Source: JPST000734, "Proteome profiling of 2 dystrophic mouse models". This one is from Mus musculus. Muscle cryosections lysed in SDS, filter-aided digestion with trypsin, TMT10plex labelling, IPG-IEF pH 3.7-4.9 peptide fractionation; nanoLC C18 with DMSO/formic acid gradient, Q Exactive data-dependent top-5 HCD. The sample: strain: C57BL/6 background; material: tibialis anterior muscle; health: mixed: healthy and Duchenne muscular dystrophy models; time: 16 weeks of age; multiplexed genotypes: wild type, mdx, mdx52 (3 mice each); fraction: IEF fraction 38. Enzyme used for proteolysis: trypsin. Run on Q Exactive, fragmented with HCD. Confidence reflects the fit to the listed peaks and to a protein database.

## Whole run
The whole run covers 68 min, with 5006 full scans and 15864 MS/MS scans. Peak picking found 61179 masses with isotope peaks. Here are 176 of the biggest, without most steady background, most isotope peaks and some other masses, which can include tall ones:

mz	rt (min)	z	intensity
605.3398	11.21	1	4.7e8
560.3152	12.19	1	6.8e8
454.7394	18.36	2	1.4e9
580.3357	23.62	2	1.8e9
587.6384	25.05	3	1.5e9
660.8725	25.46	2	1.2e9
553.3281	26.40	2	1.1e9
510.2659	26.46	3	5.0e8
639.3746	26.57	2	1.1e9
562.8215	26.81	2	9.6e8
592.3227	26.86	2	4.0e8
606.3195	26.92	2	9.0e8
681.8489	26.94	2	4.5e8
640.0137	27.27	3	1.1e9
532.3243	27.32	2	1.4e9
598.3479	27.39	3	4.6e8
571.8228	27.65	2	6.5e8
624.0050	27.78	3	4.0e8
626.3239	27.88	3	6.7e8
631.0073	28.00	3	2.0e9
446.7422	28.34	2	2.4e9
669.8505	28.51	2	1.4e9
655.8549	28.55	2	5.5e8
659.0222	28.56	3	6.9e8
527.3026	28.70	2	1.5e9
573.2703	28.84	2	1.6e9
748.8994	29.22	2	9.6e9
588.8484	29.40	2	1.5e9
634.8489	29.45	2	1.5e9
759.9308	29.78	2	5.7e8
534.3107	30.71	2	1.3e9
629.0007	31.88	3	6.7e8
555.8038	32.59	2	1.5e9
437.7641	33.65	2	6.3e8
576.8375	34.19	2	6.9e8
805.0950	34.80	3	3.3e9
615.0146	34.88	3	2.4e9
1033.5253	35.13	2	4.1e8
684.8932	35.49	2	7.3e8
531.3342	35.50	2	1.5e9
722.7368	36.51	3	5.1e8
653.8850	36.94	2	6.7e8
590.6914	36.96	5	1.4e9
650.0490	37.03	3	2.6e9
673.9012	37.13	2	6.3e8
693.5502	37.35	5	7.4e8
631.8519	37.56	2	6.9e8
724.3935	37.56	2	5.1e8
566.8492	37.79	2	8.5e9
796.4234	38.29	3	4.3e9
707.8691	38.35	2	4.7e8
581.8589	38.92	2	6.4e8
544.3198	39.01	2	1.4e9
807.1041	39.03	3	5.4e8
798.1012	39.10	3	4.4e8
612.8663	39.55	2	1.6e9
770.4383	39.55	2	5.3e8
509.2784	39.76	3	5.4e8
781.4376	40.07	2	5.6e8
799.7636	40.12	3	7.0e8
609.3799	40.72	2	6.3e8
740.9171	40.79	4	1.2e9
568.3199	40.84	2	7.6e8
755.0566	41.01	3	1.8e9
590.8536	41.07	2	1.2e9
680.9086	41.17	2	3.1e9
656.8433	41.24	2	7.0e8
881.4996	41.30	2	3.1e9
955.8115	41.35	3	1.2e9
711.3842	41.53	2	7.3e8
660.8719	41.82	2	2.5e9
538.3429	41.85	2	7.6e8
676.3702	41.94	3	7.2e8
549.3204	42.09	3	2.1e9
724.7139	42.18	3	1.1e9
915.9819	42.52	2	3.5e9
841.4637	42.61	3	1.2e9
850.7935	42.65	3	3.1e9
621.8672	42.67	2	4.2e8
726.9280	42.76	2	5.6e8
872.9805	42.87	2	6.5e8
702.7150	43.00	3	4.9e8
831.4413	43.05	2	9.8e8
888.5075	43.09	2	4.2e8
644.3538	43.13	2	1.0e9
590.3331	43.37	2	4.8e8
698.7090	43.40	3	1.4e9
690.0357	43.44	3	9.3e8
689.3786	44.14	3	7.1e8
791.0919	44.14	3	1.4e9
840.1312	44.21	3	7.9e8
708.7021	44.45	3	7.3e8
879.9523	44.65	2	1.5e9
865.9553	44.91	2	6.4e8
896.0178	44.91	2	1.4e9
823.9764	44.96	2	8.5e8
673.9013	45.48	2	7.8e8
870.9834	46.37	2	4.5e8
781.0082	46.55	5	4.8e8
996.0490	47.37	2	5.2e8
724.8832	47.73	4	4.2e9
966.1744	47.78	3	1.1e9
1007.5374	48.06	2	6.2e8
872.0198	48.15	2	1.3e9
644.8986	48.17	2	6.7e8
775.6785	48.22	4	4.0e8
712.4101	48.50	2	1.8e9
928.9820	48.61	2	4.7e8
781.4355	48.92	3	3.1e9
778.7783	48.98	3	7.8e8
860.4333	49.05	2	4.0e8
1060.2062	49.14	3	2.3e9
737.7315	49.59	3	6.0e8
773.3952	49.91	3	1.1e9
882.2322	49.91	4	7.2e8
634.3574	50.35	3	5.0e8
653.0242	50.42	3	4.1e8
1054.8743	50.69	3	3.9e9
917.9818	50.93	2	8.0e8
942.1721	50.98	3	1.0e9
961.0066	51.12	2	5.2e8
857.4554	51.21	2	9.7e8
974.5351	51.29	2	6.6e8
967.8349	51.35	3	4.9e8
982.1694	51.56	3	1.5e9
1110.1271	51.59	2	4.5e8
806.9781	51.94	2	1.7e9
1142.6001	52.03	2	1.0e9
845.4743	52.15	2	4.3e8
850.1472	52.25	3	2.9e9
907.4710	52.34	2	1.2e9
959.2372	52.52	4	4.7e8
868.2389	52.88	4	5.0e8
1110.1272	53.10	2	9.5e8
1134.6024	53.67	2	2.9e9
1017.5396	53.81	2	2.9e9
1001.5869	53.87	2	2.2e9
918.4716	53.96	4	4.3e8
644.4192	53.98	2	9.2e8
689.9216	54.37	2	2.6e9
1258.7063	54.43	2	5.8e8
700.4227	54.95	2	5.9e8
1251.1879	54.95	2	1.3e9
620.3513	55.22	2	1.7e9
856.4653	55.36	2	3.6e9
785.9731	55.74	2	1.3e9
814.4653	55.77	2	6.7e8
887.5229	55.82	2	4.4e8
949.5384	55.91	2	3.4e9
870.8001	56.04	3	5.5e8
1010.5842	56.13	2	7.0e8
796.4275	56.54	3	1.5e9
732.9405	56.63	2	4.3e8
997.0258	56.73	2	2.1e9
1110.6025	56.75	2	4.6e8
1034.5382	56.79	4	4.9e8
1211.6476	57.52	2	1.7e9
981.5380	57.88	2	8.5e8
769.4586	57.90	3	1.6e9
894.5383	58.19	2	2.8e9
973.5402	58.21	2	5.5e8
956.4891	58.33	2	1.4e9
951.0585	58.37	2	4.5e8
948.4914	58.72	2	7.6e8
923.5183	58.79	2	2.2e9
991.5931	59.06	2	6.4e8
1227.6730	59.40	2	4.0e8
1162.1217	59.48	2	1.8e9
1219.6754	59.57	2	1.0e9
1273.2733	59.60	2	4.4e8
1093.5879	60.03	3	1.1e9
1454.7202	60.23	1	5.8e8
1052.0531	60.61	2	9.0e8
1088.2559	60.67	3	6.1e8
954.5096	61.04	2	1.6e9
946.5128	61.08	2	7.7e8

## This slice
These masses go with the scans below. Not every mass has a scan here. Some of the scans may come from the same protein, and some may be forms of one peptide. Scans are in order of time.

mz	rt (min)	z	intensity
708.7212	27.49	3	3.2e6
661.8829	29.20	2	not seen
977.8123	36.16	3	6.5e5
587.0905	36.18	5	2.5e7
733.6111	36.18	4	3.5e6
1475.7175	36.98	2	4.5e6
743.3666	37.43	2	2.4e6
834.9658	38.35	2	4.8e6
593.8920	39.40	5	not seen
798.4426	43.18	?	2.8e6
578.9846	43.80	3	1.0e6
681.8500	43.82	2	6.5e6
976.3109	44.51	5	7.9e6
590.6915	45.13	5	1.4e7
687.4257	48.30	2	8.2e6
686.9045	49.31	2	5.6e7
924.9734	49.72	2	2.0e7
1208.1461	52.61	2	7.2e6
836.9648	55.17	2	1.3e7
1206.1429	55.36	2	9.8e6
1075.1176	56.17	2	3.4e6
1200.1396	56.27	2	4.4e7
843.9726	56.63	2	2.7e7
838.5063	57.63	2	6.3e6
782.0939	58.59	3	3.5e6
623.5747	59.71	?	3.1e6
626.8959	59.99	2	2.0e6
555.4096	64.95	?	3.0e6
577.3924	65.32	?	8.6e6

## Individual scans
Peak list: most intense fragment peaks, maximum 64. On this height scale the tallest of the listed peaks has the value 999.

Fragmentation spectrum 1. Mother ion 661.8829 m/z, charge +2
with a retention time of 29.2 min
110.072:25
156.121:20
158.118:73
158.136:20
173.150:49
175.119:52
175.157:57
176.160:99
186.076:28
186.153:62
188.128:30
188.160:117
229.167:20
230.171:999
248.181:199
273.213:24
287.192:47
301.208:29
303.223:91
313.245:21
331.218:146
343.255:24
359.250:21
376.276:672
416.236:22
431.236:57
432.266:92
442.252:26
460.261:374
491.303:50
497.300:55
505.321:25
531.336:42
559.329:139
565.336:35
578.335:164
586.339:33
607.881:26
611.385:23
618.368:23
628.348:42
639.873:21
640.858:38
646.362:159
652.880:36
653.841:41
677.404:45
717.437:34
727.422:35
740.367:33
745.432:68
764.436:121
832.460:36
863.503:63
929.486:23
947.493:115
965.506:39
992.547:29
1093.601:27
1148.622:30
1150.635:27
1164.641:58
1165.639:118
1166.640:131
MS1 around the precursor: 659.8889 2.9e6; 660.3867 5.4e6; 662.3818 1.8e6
Ranked matches:
- [+229.1629]-TEVSVSDK[+229.1629] | 99%
From: N-acylneuraminate cytidylyltransferase (Cmas, Q99KK2)
Fragment ions:
230.171  cleaved tag
303.223  a(1)
331.218  b(1)
359.250  y(1)-17
376.276  y(1)
432.266  a(2)
442.252  b(2)-18
460.261  b(2)
491.303  y(2)
531.336  a(3)
559.329  b(3)
578.335  y(3)
618.368  a(4)
628.348  b(4)-18
646.362  b(4)
652.880  p-18^2+
677.404  y(4)
717.437  a(5)
727.422  b(5)-18
745.432  b(5)
764.436  y(5)
832.460  b(6)
863.503  y(6)
929.486  b(7)-18
947.493  b(7)
992.547  y(7)

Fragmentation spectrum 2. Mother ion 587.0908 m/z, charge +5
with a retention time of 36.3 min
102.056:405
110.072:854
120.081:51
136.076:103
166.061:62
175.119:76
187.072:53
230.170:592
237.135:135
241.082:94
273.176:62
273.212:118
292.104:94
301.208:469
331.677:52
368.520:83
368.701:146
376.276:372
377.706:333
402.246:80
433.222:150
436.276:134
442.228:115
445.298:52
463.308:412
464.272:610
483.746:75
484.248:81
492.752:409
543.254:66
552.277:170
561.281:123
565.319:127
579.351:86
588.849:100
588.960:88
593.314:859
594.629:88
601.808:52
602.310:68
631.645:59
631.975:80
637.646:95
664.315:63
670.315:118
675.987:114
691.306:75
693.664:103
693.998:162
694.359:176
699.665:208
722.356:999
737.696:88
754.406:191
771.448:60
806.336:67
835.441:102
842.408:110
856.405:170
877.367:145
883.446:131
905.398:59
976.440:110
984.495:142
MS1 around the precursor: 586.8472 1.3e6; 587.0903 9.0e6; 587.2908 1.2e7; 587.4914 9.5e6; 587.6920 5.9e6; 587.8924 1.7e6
Ranked matches:
- [+229.1629]-AYEEIADEERFEVHTEGD[-18.0106]HSK[+229.1629] | 85%
From: Myomesin 2 (Myom2, Q14BI5)
Fragment ions:
102.056  imm(E)
110.072  imm(H)
120.081  imm(F)
136.076  imm(Y)
187.072  int. AD
230.170  cleaved tag
237.135  int. VH
273.212  a(1)
292.104  int. GD[-18.0106]H
301.208  b(1)
368.701  y(5)-18^2+
376.276  y(1)
377.706  y(5)^2+
433.222  y(6)-18^2+
436.276  a(2)
442.228  y(6)^2+
445.298  y(2)-18
463.308  y(2)
464.272  b(2)
483.746  y(7)-18^2+
484.248  y(7)-18^2+ isotope
492.752  y(7)^2+
552.277  y(8)-18^2+
561.281  y(8)^2+
565.319  a(3)
593.314  b(3)
594.629  y(13)^3+
601.808  y(9)-18^2+
602.310  y(9)-18^2+ isotope
637.646  y(14)^3+
675.987  y(15)^3+
694.359  a(4)
699.665  y(16)^3+
722.356  b(4)
754.406  y(5)
835.441  b(5)
856.405  b(12)^2+
883.446  y(6)
984.495  y(7)

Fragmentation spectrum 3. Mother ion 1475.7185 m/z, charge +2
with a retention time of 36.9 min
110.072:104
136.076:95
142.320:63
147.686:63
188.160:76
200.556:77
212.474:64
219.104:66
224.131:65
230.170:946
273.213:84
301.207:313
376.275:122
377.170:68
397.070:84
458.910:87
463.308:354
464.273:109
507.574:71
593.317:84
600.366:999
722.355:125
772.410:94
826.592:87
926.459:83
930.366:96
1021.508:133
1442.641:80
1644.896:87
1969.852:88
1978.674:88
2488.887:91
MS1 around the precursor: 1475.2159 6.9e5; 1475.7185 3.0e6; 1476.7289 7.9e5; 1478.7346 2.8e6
Ranked matches:
- [+229.1629]-AYEEIADEERFEVHTEGDHSK[+229.1629] isolated at M+1 | 90%
From: Myomesin 2 (Myom2, Q14BI5)
Fragment ions:
110.072  imm(H)
136.076  imm(Y)
230.170  cleaved tag
273.213  a(1)
301.207  b(1)
376.275  y(1)
463.308  y(2)
464.273  b(2)
593.317  b(3)
600.366  y(3)
722.355  b(4)
772.410  y(5)
1021.508  b(7)

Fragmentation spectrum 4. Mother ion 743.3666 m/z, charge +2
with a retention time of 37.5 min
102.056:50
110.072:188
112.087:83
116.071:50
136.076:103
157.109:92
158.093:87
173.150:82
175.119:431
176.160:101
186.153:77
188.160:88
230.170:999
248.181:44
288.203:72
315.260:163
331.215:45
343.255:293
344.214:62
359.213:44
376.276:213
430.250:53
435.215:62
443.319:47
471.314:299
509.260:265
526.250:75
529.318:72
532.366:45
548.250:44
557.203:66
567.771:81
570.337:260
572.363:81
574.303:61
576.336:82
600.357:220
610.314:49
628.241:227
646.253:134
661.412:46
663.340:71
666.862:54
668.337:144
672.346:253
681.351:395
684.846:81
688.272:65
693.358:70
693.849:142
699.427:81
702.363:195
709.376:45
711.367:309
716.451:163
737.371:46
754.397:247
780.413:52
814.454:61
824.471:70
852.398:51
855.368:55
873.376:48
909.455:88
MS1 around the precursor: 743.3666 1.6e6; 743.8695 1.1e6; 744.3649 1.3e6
Ranked matches:
- [+229.1629]-IQEVDAQM[+15.9949]LR with a calcium ion in place of two protons (+37.947 Da); the site is not settled | 90%
From: Cytochrome b-c1 complex subunit 1, mitochondrial (Uqcrc1, Q9CZ13)
Fragment ions:
102.056  imm(E)
112.087  imm(R-17)
157.109  y(1)-18
158.093  y(1)-17
175.119  y(1)
230.170  cleaved tag
288.203  y(2)
315.260  a(1)
343.255  b(1)
443.319  a(2)
471.314  b(2)
570.337  y(5)-64
572.363  a(3)
600.357  b(3)
699.427  b(4)
711.367  p-64^2+
852.398  b(5)

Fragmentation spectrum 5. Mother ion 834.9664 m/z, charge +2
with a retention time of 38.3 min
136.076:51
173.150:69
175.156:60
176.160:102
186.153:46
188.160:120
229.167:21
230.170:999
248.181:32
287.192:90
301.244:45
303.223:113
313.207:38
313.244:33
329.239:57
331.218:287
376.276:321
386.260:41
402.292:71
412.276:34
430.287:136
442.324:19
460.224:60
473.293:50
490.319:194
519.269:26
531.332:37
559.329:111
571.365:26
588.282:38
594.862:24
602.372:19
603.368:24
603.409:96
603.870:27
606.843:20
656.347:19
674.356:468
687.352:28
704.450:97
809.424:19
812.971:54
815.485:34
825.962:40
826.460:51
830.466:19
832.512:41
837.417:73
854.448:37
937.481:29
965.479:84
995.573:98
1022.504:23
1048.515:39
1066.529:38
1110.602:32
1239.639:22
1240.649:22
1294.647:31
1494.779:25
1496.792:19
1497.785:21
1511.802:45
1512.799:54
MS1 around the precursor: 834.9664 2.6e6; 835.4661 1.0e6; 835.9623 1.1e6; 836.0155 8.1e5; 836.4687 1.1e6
Ranked matches:
- [+229.1629]-TVEDYQTLNK[+229.1629] | 99%
From: GDH/6PGL endoplasmic bifunctional protein (H6pd, Q8CFX1)
Fragment ions:
136.076  imm(Y)
230.170  cleaved tag
303.223  a(1)
331.218  b(1)
376.276  y(1)
402.292  a(2)
412.276  b(2)-18
430.287  b(2)
473.293  y(2)-17
490.319  y(2)
531.332  a(3)
559.329  b(3)
603.409  y(3)
656.347  b(4)-18
674.356  b(4)
704.450  y(4)
809.424  a(5)
815.485  y(5)-17
825.962  p-18^2+
826.460  p-18^2+ isotope
832.512  y(5)
837.417  b(5)
937.481  a(6)
965.479  b(6)
995.573  y(6)
1048.515  b(7)-18
1066.529  b(7)
1110.602  y(7)
1239.639  y(8)
1240.649  y(8) isotope

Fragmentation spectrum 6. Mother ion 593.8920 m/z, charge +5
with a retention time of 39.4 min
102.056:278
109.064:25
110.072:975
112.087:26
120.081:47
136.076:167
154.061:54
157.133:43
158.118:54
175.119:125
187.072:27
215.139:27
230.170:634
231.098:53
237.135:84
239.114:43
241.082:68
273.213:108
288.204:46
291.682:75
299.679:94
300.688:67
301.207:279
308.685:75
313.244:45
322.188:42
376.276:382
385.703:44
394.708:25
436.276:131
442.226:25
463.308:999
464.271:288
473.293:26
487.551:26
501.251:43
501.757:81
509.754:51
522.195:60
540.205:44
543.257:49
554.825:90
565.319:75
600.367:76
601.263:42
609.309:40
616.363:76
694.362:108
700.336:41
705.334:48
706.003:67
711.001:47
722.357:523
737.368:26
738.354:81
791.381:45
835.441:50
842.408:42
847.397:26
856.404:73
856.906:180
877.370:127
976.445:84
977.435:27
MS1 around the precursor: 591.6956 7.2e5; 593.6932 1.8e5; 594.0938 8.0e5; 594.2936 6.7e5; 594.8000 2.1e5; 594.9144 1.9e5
Relative to scan 2, this peptide measures about 34.01 Da heavier. Shared peaks include that scan's b(1), b(2), b(4), b(5), b(12)^2+, y(1) and y(2). Shifted by that mass, divided by the ion's charge: scan 2's y(5)^2+ to 394.708, y(7)^2+ to 509.754, y(16)^3+ to 711.001.
Ranked matches:
- [+229.1629]-AYEEIADEERFEVHTEGDH[+15.9949]SK[+229.1629] | 60%
- [+229.1629]-AYEEIADEERFEVH[+15.9949]TEGDHSK[+229.1629] | 15%
The site of the modification is ambiguous.
From: Myomesin 2 (Myom2, Q14BI5), if the peptide is right
Fragment ions (best match):
102.056  imm(E)
110.072  imm(H)
112.087  imm(R-17)
120.081  imm(F)
136.076  imm(Y)
187.072  int. AD
230.170  cleaved tag
231.098  int. TE
237.135  int. VH
239.114  int. HT
273.213  a(1)
299.679  y(3)-18^2+
301.207  b(1)
308.685  y(3)^2+
376.276  y(1)
385.703  y(5)-18^2+
394.708  y(5)^2+
436.276  a(2)
463.308  y(2)
464.271  b(2)
509.754  y(7)^2+
565.319  a(3)
616.363  y(3)
694.362  a(4)
711.001  y(16)^3+
722.357  b(4)
835.441  b(5)
847.397  b(12)-18^2+
856.404  b(12)^2+

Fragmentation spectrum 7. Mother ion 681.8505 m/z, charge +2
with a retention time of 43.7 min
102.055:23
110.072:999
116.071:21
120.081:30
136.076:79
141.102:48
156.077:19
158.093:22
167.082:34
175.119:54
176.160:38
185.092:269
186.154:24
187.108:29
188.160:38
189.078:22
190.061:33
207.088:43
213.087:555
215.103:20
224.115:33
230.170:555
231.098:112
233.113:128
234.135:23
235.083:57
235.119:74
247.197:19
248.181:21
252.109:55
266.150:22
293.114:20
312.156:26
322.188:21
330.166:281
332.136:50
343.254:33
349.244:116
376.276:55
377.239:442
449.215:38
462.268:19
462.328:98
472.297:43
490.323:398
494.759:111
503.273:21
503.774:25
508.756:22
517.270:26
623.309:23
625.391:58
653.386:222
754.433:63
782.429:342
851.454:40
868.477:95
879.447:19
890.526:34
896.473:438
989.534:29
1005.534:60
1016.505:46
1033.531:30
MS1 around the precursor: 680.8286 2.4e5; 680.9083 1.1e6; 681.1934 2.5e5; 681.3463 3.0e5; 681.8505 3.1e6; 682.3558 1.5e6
Ranked matches:
- [+229.1629]-FIYENHPDV | 99%
From: Myozenin-1 (Myoz1, Q9JK37)
Fragment ions:
102.055  imm(E)
110.072  imm(H)
120.081  imm(F)
136.076  imm(Y)
185.092  int. PD-28
213.087  int. PD
215.103  y(2)-18
224.115  int. NH-28
230.170  cleaved tag
233.113  y(2)
235.119  int. HP
252.109  int. NH
293.114  int. YE
312.156  y(3)-18
330.166  y(3)
349.244  a(1)
377.239  b(1)
449.215  y(4)-18
462.328  a(2)
490.323  b(2)
508.756  b(6)-17^2+
517.270  b(6)^2+
623.309  b(8)^2+
625.391  a(3)
653.386  b(3)
754.433  a(4)
782.429  b(4)
868.477  a(5)
879.447  b(5)-17
896.473  b(5)
1005.534  a(6)
1016.505  b(6)-17
1033.531  b(6)

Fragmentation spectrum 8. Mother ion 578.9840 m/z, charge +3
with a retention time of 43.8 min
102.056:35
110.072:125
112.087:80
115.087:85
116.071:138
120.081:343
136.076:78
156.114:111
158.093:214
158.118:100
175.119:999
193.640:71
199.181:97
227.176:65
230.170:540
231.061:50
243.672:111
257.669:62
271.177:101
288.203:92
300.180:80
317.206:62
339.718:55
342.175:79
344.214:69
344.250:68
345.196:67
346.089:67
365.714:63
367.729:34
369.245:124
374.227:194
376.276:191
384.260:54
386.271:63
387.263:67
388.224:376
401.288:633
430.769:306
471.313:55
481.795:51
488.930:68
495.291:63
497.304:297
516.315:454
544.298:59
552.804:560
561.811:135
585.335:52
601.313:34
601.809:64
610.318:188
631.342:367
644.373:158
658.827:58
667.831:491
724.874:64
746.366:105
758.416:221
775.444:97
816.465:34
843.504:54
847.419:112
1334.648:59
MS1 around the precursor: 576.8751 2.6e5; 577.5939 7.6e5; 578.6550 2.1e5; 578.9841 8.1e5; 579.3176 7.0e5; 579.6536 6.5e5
Ranked matches:
- [+229.1629]-RQFNLTDDDLLR | 99%
From: 1,4-alpha-glucan-branching enzyme (Gbe1, Q9D6Y9)
Fragment ions:
112.087  imm(R-17)
120.081  imm(F)
158.093  y(1)-17
175.119  y(1)
193.640  b(1)^2+
199.181  int. LL-28
227.176  int. LL
230.170  cleaved tag
231.061  int. DD
257.669  b(2)^2+
271.177  y(2)-17
288.203  y(2)
346.089  int. DDD
384.260  y(3)-17
386.271  b(1)
388.224  b(4)^2+
401.288  y(3)
495.291  b(6)^2+
497.304  b(2)-17
516.315  y(4)
552.804  b(7)^2+
601.313  b(8)-18^2+
601.809  b(8)-17^2+
610.318  b(8)^2+
631.342  y(5)
644.373  b(3)-17
658.827  b(9)-18^2+
667.831  b(9)^2+
746.366  y(6)
758.416  b(4)-17
775.444  b(4)
847.419  y(7)
1334.648  b(9)

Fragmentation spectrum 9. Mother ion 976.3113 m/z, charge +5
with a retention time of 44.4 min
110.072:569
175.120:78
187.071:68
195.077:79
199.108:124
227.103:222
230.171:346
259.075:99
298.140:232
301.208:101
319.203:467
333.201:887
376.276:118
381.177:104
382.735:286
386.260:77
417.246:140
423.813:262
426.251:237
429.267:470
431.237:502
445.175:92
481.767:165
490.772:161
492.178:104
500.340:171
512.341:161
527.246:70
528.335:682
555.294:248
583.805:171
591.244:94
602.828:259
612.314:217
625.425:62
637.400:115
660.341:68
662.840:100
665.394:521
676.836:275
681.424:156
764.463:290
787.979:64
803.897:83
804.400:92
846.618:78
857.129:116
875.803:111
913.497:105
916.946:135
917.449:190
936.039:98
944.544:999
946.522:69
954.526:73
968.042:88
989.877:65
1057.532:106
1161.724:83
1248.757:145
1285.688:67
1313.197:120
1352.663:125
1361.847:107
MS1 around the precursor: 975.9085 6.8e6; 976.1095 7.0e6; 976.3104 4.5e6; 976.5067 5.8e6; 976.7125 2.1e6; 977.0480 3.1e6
Ranked matches:
- [+229.1629]-AQVHVSEEGGEPEAM[+15.9949]LQVLGPK[+229.1629]PALPEGTEDTAK[+229.1629]EDAANR isolated at M+3 | 85%
- [+229.1629]-AQVHVSEEGGEP[+15.9949]EAMLQVLGPK[+229.1629]PALPEGTEDTAK[+229.1629]EDAANR isolated at M+3 | 10%
The site of the modification is ambiguous.
From: Gelsolin (Gsn, P13020)
Fragment ions (best match):
110.072  imm(H)
175.120  y(1)
187.071  int. EG
199.108  int. EP-28
227.103  int. EP
230.171  cleaved tag
298.140  int. PEA
301.208  b(1)
333.201  b(4)^2+
382.735  b(5)^2+
417.246  b(6)-18^2+
426.251  b(6)^2+
429.267  b(2)
431.237  y(4)
445.175  int. PEAM[+15.9949]
481.767  b(7)-18^2+
490.772  b(7)^2+
500.340  a(3)
512.341  int. GPK[+229.1629]
528.335  b(3)
555.294  b(8)^2+
583.805  b(9)^2+
602.828  y(9)^2+
612.314  b(10)^2+
625.425  int. LGPK[+229.1629]
637.400  a(4)
660.341  y(10)^2+
665.394  b(4)
676.836  b(11)^2+
764.463  b(5)
803.897  y(13)^2+
804.400  y(13)^2+ isotope
875.803  y(21)^3+
913.497  y(22)^3+
916.946  y(15)^2+
917.449  y(15)^2+ isotope
946.522  y(23)^3+
1057.532  y(18)^2+
1313.197  y(21)^2+
1352.663  b(11)

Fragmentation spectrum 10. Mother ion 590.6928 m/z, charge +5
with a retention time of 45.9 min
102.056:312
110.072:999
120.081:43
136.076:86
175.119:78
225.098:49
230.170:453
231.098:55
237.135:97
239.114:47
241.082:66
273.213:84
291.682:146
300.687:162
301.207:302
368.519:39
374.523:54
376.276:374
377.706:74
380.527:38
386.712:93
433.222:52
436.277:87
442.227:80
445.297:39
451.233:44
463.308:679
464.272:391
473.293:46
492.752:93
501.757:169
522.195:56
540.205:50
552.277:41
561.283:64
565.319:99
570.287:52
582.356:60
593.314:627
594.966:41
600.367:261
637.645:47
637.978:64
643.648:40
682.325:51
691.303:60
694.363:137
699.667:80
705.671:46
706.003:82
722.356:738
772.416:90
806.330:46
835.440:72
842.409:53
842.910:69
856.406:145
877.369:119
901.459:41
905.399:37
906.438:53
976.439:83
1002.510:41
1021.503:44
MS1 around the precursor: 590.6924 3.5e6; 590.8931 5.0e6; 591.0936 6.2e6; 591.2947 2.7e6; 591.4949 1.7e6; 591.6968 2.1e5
Relative to scan 2, the neutral mass is about 18.01 Da heavier. Shared peaks include scan 2's b(1), b(2), b(3), b(4), b(5), b(12)^2+, y(1) and y(2). Moved by the same mass, divided by the ion's charge: that scan's y(5) to 772.416, y(5)^2+ to 386.712, y(6) to 901.459, y(6)^2+ to 451.233, y(7) to 1002.510.
Ranked matches:
- [+229.1629]-AYEEIADEERFEVHTEGDHSK[+229.1629] | 99%
From: Myomesin 2 (Myom2, Q14BI5)
Fragment ions:
102.056  imm(E)
110.072  imm(H)
120.081  imm(F)
136.076  imm(Y)
225.098  int. HS
230.170  cleaved tag
231.098  int. TE
237.135  int. VH
239.114  int. HT
273.213  a(1)
291.682  y(3)-18^2+
300.687  y(3)^2+
301.207  b(1)
376.276  y(1)
377.706  y(5)-18^2+
380.527  y(8)^3+
386.712  y(5)^2+
433.222  int. ERF
436.277  a(2)
442.227  y(6)-18^2+
445.297  y(2)-18
451.233  y(6)^2+
463.308  y(2)
464.272  b(2)
492.752  y(7)-18^2+
501.757  y(7)^2+
561.283  y(8)-18^2+
565.319  a(3)
570.287  y(8)^2+
582.356  y(3)-18
593.314  b(3)
600.367  y(3)
643.648  y(14)^3+
694.363  a(4)
705.671  y(16)^3+
706.003  y(16)^3+ isotope
722.356  b(4)
772.416  y(5)
835.440  b(5)
856.406  b(12)^2+
901.459  y(6)
1002.510  y(7)
1021.503  b(7)

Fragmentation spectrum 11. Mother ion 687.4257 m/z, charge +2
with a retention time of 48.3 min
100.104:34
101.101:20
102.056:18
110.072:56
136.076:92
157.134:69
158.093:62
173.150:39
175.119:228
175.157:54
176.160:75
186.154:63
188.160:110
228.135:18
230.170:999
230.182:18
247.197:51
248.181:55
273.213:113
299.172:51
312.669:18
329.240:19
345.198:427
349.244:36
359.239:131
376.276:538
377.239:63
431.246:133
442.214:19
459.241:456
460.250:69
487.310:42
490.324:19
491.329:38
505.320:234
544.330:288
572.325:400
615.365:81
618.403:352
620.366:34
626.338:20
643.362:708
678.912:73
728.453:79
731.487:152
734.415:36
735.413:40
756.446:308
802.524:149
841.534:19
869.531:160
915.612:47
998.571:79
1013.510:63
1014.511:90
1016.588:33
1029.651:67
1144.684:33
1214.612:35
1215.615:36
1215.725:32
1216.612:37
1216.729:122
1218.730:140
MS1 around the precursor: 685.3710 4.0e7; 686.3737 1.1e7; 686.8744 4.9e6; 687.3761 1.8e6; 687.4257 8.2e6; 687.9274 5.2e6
Ranked matches:
- [+229.1629]-DNLAILEK[+229.1629] | 99%
From: Calcium-binding protein 39-like (Cab39l, Q9DB16)
Fragment ions:
102.056  imm(E)
228.135  int. NL
230.170  cleaved tag
299.172  int. NLA
345.198  b(1)
376.276  y(1)
431.246  a(2)
442.214  b(2)-17
459.241  b(2)
487.310  y(2)-18
505.320  y(2)
544.330  a(3)
572.325  b(3)
615.365  a(4)
618.403  y(3)
626.338  b(4)-17
643.362  b(4)
678.912  p-17^2+
728.453  a(5)
731.487  y(4)
756.446  b(5)
802.524  y(5)
841.534  a(6)
869.531  b(6)
915.612  y(6)
998.571  b(7)
1029.651  y(7)

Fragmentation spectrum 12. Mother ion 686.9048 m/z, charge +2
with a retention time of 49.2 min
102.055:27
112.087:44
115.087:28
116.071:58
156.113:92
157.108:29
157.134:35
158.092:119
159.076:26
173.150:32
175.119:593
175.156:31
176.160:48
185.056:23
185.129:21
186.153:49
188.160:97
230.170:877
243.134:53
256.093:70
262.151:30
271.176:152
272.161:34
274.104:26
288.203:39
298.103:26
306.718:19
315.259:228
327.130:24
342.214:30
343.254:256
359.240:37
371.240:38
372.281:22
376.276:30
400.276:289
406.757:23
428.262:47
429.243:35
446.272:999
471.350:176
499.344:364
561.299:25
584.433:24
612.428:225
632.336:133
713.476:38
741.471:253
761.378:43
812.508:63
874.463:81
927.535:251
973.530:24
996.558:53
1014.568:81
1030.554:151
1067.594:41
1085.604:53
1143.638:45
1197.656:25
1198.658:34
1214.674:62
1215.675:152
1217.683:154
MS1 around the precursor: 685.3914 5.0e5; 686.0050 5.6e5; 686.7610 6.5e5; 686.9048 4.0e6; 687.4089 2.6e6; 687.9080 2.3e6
Ranked matches:
- [+229.1629]-LGVLEADSAIR | 99%
From: UPF0696 protein C11orf68 homolog (Bles03, Q8VD62)
Fragment ions:
102.055  imm(E)
112.087  imm(R-17)
157.108  y(1)-18
157.134  int. AI-28
158.092  y(1)-17
159.076  int. SA
175.119  y(1)
185.129  int. AI
230.170  cleaved tag
243.134  int. LE
256.093  int. ADS-18
271.176  y(2)-17
272.161  int. SAI
274.104  int. ADS
288.203  y(2)
315.259  a(1)
342.214  y(3)-17
343.254  b(1)
359.240  y(3)
372.281  a(2)
400.276  b(2)
428.262  y(4)-18
429.243  y(4)-17
446.272  y(4)
471.350  a(3)
499.344  b(3)
561.299  y(5)
584.433  a(4)
612.428  b(4)
632.336  y(6)
713.476  a(5)
741.471  b(5)
761.378  y(7)
812.508  b(6)
874.463  y(8)
927.535  b(7)
973.530  y(9)
996.558  b(8)-18
1014.568  b(8)
1030.554  y(10)
1067.594  b(9)-18
1085.604  b(9)

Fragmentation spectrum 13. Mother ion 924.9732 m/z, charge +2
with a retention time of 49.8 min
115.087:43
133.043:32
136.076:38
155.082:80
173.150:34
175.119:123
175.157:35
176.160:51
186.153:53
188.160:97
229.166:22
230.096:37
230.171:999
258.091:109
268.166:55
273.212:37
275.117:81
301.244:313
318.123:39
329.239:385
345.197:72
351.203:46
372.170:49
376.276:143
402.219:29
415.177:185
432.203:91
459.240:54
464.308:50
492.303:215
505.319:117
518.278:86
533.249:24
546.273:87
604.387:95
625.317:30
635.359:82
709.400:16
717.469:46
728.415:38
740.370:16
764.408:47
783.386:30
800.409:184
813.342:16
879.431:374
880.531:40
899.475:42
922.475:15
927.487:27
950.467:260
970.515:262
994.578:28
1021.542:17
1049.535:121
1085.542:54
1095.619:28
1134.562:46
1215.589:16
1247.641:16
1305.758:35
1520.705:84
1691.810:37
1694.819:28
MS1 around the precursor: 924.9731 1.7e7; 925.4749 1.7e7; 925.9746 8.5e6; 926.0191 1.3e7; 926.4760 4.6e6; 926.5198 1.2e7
Ranked matches:
- [+229.1629]-VYE[+14.0157]EDAVPGLTPC[+57.0215]R | 85%
From: Cytochrome b-c1 complex subunit 1, mitochondrial (Uqcrc1, Q9CZ13)
Fragment ions:
133.043  imm(C(cam))
136.076  imm(Y)
155.082  int. PG
175.119  y(1)
230.096  int. PC[+57.0215]-28
230.171  cleaved tag
258.091  int. PC[+57.0215]
268.166  int. AVP
301.244  a(1)
318.123  y(2)-17
329.239  b(1)
415.177  y(3)-17
432.203  y(3)
464.308  a(2)
492.303  b(2)
533.249  y(4)
635.359  b(3)
764.408  b(4)
783.386  y(7)-17
800.409  y(7)
879.431  b(5)
899.475  y(8)
922.475  a(6)
950.467  b(6)
970.515  y(9)
1021.542  a(7)
1049.535  b(7)
1085.542  y(10)
1520.705  y(13)

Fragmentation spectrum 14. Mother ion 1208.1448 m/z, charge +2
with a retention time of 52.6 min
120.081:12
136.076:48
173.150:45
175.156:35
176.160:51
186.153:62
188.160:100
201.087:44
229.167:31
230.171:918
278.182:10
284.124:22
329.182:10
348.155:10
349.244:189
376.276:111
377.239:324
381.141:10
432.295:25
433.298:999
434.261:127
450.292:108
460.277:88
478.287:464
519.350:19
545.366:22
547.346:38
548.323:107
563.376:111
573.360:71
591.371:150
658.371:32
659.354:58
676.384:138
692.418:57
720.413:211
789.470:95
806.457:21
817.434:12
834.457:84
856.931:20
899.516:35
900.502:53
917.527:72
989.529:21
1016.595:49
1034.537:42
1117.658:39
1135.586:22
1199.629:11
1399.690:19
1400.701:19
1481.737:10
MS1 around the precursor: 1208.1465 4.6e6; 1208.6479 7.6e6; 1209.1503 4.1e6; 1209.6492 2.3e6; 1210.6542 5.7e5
Ranked matches:
- [+229.1629]-FTIENE[+14.0157]GTYTVQIQDGK[+229.1629] | 90%
From: Myomesin 2 (Myom2, Q14BI5)
Fragment ions:
120.081  imm(F)
136.076  imm(Y)
201.087  int. E[+14.0157]G
230.171  cleaved tag
329.182  int. TVQ
349.244  a(1)
376.276  y(1)
377.239  b(1)
433.298  y(2)
450.292  a(2)
460.277  b(2)-18
478.287  b(2)
548.323  y(3)
563.376  a(3)
573.360  b(3)-18
591.371  b(3)
658.371  y(4)-18
659.354  y(4)-17
676.384  y(4)
692.418  a(4)
720.413  b(4)
789.470  y(5)
806.457  a(5)
817.434  b(5)-17
834.457  b(5)
899.516  y(6)-18
900.502  y(6)-17
917.527  y(6)
1016.595  y(7)
1034.537  b(7)
1135.586  b(8)
1199.629  p-17^2+
1399.690  b(10)
1400.701  b(10) isotope
1481.737  b(11)-17

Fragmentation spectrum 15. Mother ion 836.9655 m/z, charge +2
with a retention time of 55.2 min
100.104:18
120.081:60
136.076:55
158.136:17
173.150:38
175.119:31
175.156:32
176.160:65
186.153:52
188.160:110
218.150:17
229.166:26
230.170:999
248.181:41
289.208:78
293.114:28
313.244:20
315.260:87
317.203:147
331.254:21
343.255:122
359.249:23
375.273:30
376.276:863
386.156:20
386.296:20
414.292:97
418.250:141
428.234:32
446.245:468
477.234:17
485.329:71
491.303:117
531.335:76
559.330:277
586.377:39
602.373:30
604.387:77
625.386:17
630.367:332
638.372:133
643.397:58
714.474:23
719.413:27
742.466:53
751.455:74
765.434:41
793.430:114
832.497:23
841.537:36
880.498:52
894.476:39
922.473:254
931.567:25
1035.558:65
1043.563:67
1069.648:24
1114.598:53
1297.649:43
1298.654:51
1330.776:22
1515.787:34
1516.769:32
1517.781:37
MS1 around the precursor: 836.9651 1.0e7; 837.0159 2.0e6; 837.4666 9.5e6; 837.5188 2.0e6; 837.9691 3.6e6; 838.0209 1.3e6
Ranked matches:
- [+229.1629]-SELAYEIFDK[+229.1629] | 99%
From: Myomesin 2 (Myom2, Q14BI5)
Fragment ions:
120.081  imm(F)
136.076  imm(Y)
230.170  cleaved tag
289.208  a(1)
293.114  int. YE
317.203  b(1)
359.249  y(1)-17
376.276  y(1)
418.250  a(2)
428.234  b(2)-18
446.245  b(2)
477.234  int. ELAY
491.303  y(2)
531.335  a(3)
559.330  b(3)
602.373  a(4)
630.367  b(4)
638.372  y(3)
751.455  y(4)
765.434  a(5)
793.430  b(5)
880.498  y(5)
894.476  a(6)
922.473  b(6)
1035.558  b(7)
1043.563  y(6)
1114.598  y(7)
1297.649  b(9)
1298.654  b(9) isotope

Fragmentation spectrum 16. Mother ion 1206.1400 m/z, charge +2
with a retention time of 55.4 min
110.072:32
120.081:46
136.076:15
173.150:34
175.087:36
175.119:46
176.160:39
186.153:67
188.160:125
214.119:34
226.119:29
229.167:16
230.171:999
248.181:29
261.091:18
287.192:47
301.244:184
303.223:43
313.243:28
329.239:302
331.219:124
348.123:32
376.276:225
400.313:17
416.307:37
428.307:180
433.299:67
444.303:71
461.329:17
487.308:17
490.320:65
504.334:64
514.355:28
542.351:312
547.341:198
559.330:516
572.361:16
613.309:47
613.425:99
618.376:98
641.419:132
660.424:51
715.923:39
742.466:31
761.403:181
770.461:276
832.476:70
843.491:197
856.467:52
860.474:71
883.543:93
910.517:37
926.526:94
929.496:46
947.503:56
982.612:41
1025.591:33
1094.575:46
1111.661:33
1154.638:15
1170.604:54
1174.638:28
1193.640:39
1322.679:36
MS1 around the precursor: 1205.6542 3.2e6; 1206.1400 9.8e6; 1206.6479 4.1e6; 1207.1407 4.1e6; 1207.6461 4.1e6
Ranked matches:
- [+229.1629]-TIDW[+15.9949]VSFVEVM[+15.9949]PQNQK[+229.1629] | 90%
From: ATP synthase peripheral stalk subunit d, mitochondrial (Atp5pd, Q9DCX2)
Fragment ions:
120.081  imm(F)
230.171  cleaved tag
303.223  a(1)
331.219  b(1)
376.276  y(1)
416.307  a(2)
444.303  b(2)
487.308  y(2)-17
504.334  y(2)
559.330  b(3)
618.376  y(3)
761.403  b(4)
832.476  a(5)
843.491  y(5)
860.474  b(5)
926.526  y(6)-64
929.496  b(6)-18
947.503  b(6)
1025.591  y(7)-64
1094.575  b(7)
1154.638  y(8)-64
1193.640  b(8)
1322.679  b(9)

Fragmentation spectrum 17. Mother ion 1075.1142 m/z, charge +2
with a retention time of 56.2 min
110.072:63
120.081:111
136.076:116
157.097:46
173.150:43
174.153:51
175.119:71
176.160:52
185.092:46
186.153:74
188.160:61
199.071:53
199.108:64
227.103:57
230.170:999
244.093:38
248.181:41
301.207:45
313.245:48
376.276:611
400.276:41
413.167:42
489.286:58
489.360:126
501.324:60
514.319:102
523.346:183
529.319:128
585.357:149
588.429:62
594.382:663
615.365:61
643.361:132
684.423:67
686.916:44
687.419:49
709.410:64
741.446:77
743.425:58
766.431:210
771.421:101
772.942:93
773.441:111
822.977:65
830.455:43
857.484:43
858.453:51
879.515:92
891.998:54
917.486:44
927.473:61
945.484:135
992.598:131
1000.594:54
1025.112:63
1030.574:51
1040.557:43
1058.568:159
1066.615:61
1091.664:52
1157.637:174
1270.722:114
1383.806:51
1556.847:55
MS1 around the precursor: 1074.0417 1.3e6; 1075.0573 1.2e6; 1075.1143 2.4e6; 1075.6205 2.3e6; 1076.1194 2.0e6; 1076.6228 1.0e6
Ranked matches:
- [+229.1629]-AK[+100.0160]NQSSLVLIGDAFK[+229.1629] | 90%
From: Myomesin 2 (Myom2, Q14BI5)
Fragment ions:
120.081  imm(F)
230.170  cleaved tag
244.093  int. GDA
301.207  b(1)
376.276  y(1)
501.324  a(2)
523.346  y(2)
529.319  b(2)
594.382  y(3)
615.365  a(3)
643.361  b(3)
709.410  y(4)
743.425  a(4)
766.431  y(5)
771.421  b(4)
830.455  a(5)
858.453  b(5)
879.515  y(6)
917.486  a(6)
927.473  b(6)-18
945.484  b(6)
992.598  y(7)
1030.574  a(7)
1040.557  b(7)-18
1058.568  b(7)
1091.664  y(8)
1157.637  b(8)
1270.722  b(9)
1383.806  b(10)

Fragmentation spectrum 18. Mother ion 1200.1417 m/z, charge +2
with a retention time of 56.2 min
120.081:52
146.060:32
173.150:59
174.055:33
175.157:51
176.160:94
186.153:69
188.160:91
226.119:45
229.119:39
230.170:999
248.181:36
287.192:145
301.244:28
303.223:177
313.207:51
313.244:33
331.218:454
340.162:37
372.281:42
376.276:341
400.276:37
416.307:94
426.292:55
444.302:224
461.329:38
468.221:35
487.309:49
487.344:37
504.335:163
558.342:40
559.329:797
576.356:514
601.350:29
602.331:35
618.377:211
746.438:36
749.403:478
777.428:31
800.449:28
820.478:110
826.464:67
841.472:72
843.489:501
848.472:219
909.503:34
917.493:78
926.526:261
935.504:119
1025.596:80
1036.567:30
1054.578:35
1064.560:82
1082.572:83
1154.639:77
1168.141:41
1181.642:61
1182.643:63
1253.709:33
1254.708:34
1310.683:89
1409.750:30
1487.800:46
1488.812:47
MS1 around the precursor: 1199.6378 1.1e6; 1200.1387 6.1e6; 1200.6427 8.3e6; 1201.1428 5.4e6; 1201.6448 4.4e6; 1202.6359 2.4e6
Against scan 16, the neutral mass is about 12.00 Da lighter. Shared peaks include scan 16's b(1), b(2), b(3), y(1), y(2), y(3) and y(5). Shifted by that mass: that scan's b(4) to 749.403, b(5) to 848.472, b(6) to 935.504, b(7) to 1082.572, b(8) to 1181.642.
Ranked matches:
- [+229.1629]-TIDW[+3.9949]VSFVEVM[+15.9949]PQNQK[+229.1629] | 90%
From: ATP synthase peripheral stalk subunit d, mitochondrial (Atp5pd, Q9DCX2)
Fragment ions:
120.081  imm(F)
226.119  int. PQ
229.119  int. ID
230.170  cleaved tag
303.223  a(1)
331.218  b(1)
340.162  int. PQN
376.276  y(1)
416.307  a(2)
426.292  b(2)-18
444.302  b(2)
468.221  int. PQNQ
487.309  y(2)-17
504.335  y(2)
559.329  b(3)
601.350  y(3)-17
618.377  y(3)
746.438  y(4)
749.403  b(4)
820.478  a(5)
826.464  y(5)-17
843.489  y(5)
848.472  b(5)
917.493  b(6)-18
926.526  y(6)-64
935.504  b(6)
1025.596  y(7)-64
1054.578  a(7)
1064.560  b(7)-18
1082.572  b(7)
1154.639  y(8)-64
1168.141  p-64^2+
1181.642  b(8)
1182.643  b(8) isotope
1253.709  y(9)-64
1254.708  y(9)-64 isotope
1310.683  b(9)
1409.750  b(10)
1487.800  y(11)-64
1488.812  y(11)-64 isotope

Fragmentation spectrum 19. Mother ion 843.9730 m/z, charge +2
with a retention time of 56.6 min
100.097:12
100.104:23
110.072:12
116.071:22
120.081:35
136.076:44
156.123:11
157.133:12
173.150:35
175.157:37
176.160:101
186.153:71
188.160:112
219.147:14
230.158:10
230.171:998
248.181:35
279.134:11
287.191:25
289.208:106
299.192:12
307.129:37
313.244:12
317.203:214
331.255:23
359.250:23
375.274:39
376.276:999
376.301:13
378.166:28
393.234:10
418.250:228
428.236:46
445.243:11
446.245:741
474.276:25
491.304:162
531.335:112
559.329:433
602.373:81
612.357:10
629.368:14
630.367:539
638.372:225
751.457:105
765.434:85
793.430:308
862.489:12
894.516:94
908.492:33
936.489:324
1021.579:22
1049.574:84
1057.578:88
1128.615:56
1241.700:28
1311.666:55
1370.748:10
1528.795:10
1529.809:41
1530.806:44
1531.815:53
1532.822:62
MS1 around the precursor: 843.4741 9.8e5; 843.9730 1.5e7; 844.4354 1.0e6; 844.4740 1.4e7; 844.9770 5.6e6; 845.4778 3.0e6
Against scan 15, the neutral mass is about 14.01 Da heavier. Recurring here: that scan's b(2), b(3), b(4), b(5), y(1), y(2), y(3) and y(4). Shifted by that mass: scan 15's b(6) to 936.489, b(7) to 1049.574, b(9) to 1311.666, y(5) to 894.516, y(6) to 1057.578.
Ranked matches:
- [+229.1629]-SELAYE[+14.0157]IFDK[+229.1629] | 90%
From: Myomesin 2 (Myom2, Q14BI5)
Fragment ions:
120.081  imm(F)
136.076  imm(Y)
230.171  cleaved tag
279.134  int. YE[+14.0157]-28
289.208  a(1)
307.129  int. YE[+14.0157]
317.203  b(1)
359.250  y(1)-17
376.276  y(1)
378.166  int. AYE[+14.0157]
418.250  a(2)
428.236  b(2)-18
446.245  b(2)
474.276  y(2)-17
491.304  y(2)
531.335  a(3)
559.329  b(3)
602.373  a(4)
612.357  b(4)-18
630.367  b(4)
638.372  y(3)
751.457  y(4)
765.434  a(5)
793.430  b(5)
894.516  y(5)
908.492  a(6)
936.489  b(6)
1021.579  a(7)
1049.574  b(7)
1057.578  y(6)
1128.615  y(7)
1241.700  y(8)
1311.666  b(9)
1370.748  y(9)

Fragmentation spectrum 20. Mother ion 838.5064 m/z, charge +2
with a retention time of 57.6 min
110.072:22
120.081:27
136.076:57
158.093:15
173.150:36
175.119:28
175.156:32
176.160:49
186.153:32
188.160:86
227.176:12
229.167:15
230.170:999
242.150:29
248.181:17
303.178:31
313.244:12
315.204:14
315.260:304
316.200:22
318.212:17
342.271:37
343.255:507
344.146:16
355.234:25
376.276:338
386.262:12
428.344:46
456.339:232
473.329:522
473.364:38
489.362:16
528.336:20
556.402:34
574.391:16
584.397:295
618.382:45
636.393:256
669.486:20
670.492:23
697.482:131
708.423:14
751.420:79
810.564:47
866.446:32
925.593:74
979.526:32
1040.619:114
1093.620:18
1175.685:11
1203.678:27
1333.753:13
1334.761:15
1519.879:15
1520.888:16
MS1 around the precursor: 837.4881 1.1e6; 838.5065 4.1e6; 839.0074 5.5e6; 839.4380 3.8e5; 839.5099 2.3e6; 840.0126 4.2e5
Ranked matches:
- [+229.1629]-IIQLLDDYPK[+229.1629] | 99%
From: Large ribosomal subunit protein uL10 (Rplp0, P14869)
Fragment ions:
136.076  imm(Y)
227.176  int. LL
230.170  cleaved tag
242.150  int. IQ
315.260  a(1)
343.255  b(1)
344.146  int. LDD
355.234  int. IQL
376.276  y(1)
428.344  a(2)
456.339  b(2)
473.329  y(2)
556.402  a(3)
584.397  b(3)
618.382  y(3)-18
636.393  y(3)
669.486  a(4)
697.482  b(4)
751.420  y(4)
810.564  b(5)
866.446  y(5)
925.593  b(6)
979.526  y(6)
1040.619  b(7)
1175.685  a(8)
1203.678  b(8)
1333.753  y(9)
1334.761  y(9) isotope

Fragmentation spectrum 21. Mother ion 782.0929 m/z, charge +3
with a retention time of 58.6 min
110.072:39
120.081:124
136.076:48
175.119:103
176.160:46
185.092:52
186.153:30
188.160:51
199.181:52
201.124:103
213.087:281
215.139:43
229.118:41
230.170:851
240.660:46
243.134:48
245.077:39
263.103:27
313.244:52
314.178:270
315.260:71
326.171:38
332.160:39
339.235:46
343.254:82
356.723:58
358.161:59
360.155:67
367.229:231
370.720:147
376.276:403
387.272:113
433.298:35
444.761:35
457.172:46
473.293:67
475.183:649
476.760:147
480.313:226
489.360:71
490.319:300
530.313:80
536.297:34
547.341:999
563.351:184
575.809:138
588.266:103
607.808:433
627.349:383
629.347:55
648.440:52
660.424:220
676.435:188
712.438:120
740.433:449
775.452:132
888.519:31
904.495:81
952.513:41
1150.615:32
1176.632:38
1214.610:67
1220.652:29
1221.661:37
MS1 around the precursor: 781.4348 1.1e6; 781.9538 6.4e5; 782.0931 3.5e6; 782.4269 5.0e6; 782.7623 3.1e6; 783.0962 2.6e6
Ranked matches:
- [+229.1629]-HLM[+15.9949]LPDFDLLEDIGNK[+229.1629] | 99%
From: X-ray repair cross-complementing protein 5 (Xrcc5, P27641)
Fragment ions:
110.072  imm(H)
120.081  imm(F)
185.092  int. PD-28
201.124  int. DL-28
213.087  int. PD
215.139  int. LE-28
229.118  int. DL
230.170  cleaved tag
240.660  b(2)^2+
243.134  int. LE
245.077  int. ED
263.103  int. DF
314.178  b(3)^2+
326.171  int. LPD
339.235  a(1)
358.161  int. LED
360.155  int. PDF
367.229  b(1)
370.720  b(4)^2+
376.276  y(1)
473.293  y(2)-17
475.183  int. PDFD
476.760  b(6)^2+
480.313  b(2)
490.319  y(2)
530.313  y(3)-17
547.341  y(3)
563.351  b(3)-64
588.266  int. PDFDL
607.808  b(8)^2+
627.349  b(3)
660.424  y(4)
676.435  b(4)-64
712.438  a(4)
740.433  b(4)
775.452  y(5)
888.519  b(6)-64
904.495  y(6)
952.513  b(6)
1150.615  b(8)-64
1214.610  b(8)

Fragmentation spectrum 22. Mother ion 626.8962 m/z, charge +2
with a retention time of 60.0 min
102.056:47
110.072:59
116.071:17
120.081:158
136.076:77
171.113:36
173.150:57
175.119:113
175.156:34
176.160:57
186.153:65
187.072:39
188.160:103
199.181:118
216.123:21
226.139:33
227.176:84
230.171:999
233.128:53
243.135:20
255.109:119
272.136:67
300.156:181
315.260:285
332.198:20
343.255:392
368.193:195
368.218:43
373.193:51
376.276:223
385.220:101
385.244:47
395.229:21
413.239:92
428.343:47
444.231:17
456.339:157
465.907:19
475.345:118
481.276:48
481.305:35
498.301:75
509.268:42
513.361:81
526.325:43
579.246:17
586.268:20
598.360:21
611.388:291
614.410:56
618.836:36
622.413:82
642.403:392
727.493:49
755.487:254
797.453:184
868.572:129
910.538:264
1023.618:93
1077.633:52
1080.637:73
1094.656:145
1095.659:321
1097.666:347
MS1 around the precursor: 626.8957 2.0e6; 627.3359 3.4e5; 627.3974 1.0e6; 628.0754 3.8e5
Ranked matches:
- [+229.1629]-LLGELILD[-18.0106]R | 45%
- [+229.1629]-LLGELLLD[-18.0106]R | 45%
Mass alone cannot separate the I and L versions.
From: Calcium-binding protein 39-like (Cab39l, Q9DB16) (or a close relative)
Fragment ions (best match):
102.056  imm(E)
171.113  int. LG
175.119  y(1)
187.072  int. GE
199.181  int. LI-28
227.176  int. LI
230.171  cleaved tag
243.135  int. EL
255.109  y(2)-17
272.136  y(2)
300.156  int. LGE
315.260  a(1)
343.255  b(1)
368.193  y(3)-17
385.220  y(3)
413.239  int. LGEL
428.343  a(2)
456.339  b(2)
481.276  y(4)-17
498.301  y(4)
513.361  b(3)
611.388  y(5)
614.410  a(4)
642.403  b(4)
727.493  a(5)
755.487  b(5)
797.453  y(7)
868.572  b(6)
910.538  y(8)

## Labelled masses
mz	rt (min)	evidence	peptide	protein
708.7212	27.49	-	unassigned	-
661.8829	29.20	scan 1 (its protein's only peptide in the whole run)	[+229.1629]-TEVSVSDK[+229.1629]	Cmas (rests on one peptide)
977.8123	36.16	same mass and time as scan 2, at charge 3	[+229.1629]-AYEEIADEERFEVHTEGD[-18.0106]HSK[+229.1629]	Myom2
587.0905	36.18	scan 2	[+229.1629]-AYEEIADEERFEVHTEGD[-18.0106]HSK[+229.1629]	Myom2
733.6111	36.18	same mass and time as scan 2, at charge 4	[+229.1629]-AYEEIADEERFEVHTEGD[-18.0106]HSK[+229.1629]	Myom2
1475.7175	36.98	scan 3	[+229.1629]-AYEEIADEERFEVHTEGDHSK[+229.1629] isolated at M+1	Myom2
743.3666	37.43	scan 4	[+229.1629]-IQEVDAQM[+15.9949]LR + a calcium ion in place of two protons (+37.947 Da) (site open)	Uqcrc1
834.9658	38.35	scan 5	[+229.1629]-TVEDYQTLNK[+229.1629]	H6pd
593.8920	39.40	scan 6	[+229.1629]-AYEEIADEERFEVHTEGDH[+15.9949]SK[+229.1629] (uncertain)	Myom2, if the peptide is right
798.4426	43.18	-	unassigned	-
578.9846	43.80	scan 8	[+229.1629]-RQFNLTDDDLLR	Gbe1
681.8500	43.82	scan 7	[+229.1629]-FIYENHPDV	Myoz1
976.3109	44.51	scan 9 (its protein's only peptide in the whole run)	[+229.1629]-AQVHVSEEGGEPEAM[+15.9949]LQVLGPK[+229.1629]PALPEGTEDTAK[+229.1629]EDAANR isolated at M+3 (site uncertain)	Gsn (rests on one peptide)
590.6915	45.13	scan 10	[+229.1629]-AYEEIADEERFEVHTEGDHSK[+229.1629]	Myom2
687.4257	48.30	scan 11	[+229.1629]-DNLAILEK[+229.1629]	Cab39l
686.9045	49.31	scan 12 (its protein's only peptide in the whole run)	[+229.1629]-LGVLEADSAIR	Bles03 (rests on one peptide)
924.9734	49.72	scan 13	[+229.1629]-VYE[+14.0157]EDAVPGLTPC[+57.0215]R	Uqcrc1
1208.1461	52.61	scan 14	[+229.1629]-FTIENE[+14.0157]GTYTVQIQDGK[+229.1629]	Myom2
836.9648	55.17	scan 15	[+229.1629]-SELAYEIFDK[+229.1629]	Myom2
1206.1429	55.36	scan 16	[+229.1629]-TIDW[+15.9949]VSFVEVM[+15.9949]PQNQK[+229.1629]	Atp5pd
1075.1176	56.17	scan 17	[+229.1629]-AK[+100.0160]NQSSLVLIGDAFK[+229.1629]	Myom2
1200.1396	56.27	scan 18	[+229.1629]-TIDW[+3.9949]VSFVEVM[+15.9949]PQNQK[+229.1629]	Atp5pd
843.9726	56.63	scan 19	[+229.1629]-SELAYE[+14.0157]IFDK[+229.1629]	Myom2
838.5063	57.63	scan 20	[+229.1629]-IIQLLDDYPK[+229.1629]	Rplp0
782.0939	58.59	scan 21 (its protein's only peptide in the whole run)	[+229.1629]-HLM[+15.9949]LPDFDLLEDIGNK[+229.1629]	Xrcc5 (rests on one peptide)
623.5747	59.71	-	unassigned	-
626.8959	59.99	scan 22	[+229.1629]-LLGELILD[-18.0106]R (I or L uncertain)	Cab39l (or a close relative)
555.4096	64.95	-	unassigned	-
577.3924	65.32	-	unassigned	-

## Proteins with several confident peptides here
- Scans 2, 3, 10, 14, 15, 17 and 19: 4 peptides of Myomesin 2 (Myom2, Q14BI5). These scans cover residues 946-966, 1020-1029 and 1080-1111 of its 1463 residues. Scan 6 may belong here too.
- Scans 4 and 13: 2 peptides of Cytochrome b-c1 complex subunit 1, mitochondrial (Uqcrc1, Q9CZ13). These scans cover residues 256-269 and 433-442 of its 480 residues.
- Scans 11 and 22: 2 peptides of Calcium-binding protein 39-like (Cab39l, Q9DB16). These scans cover residues 23-30 and 231-239 of its 337 residues. 1 of the peptides could also come from a close relative.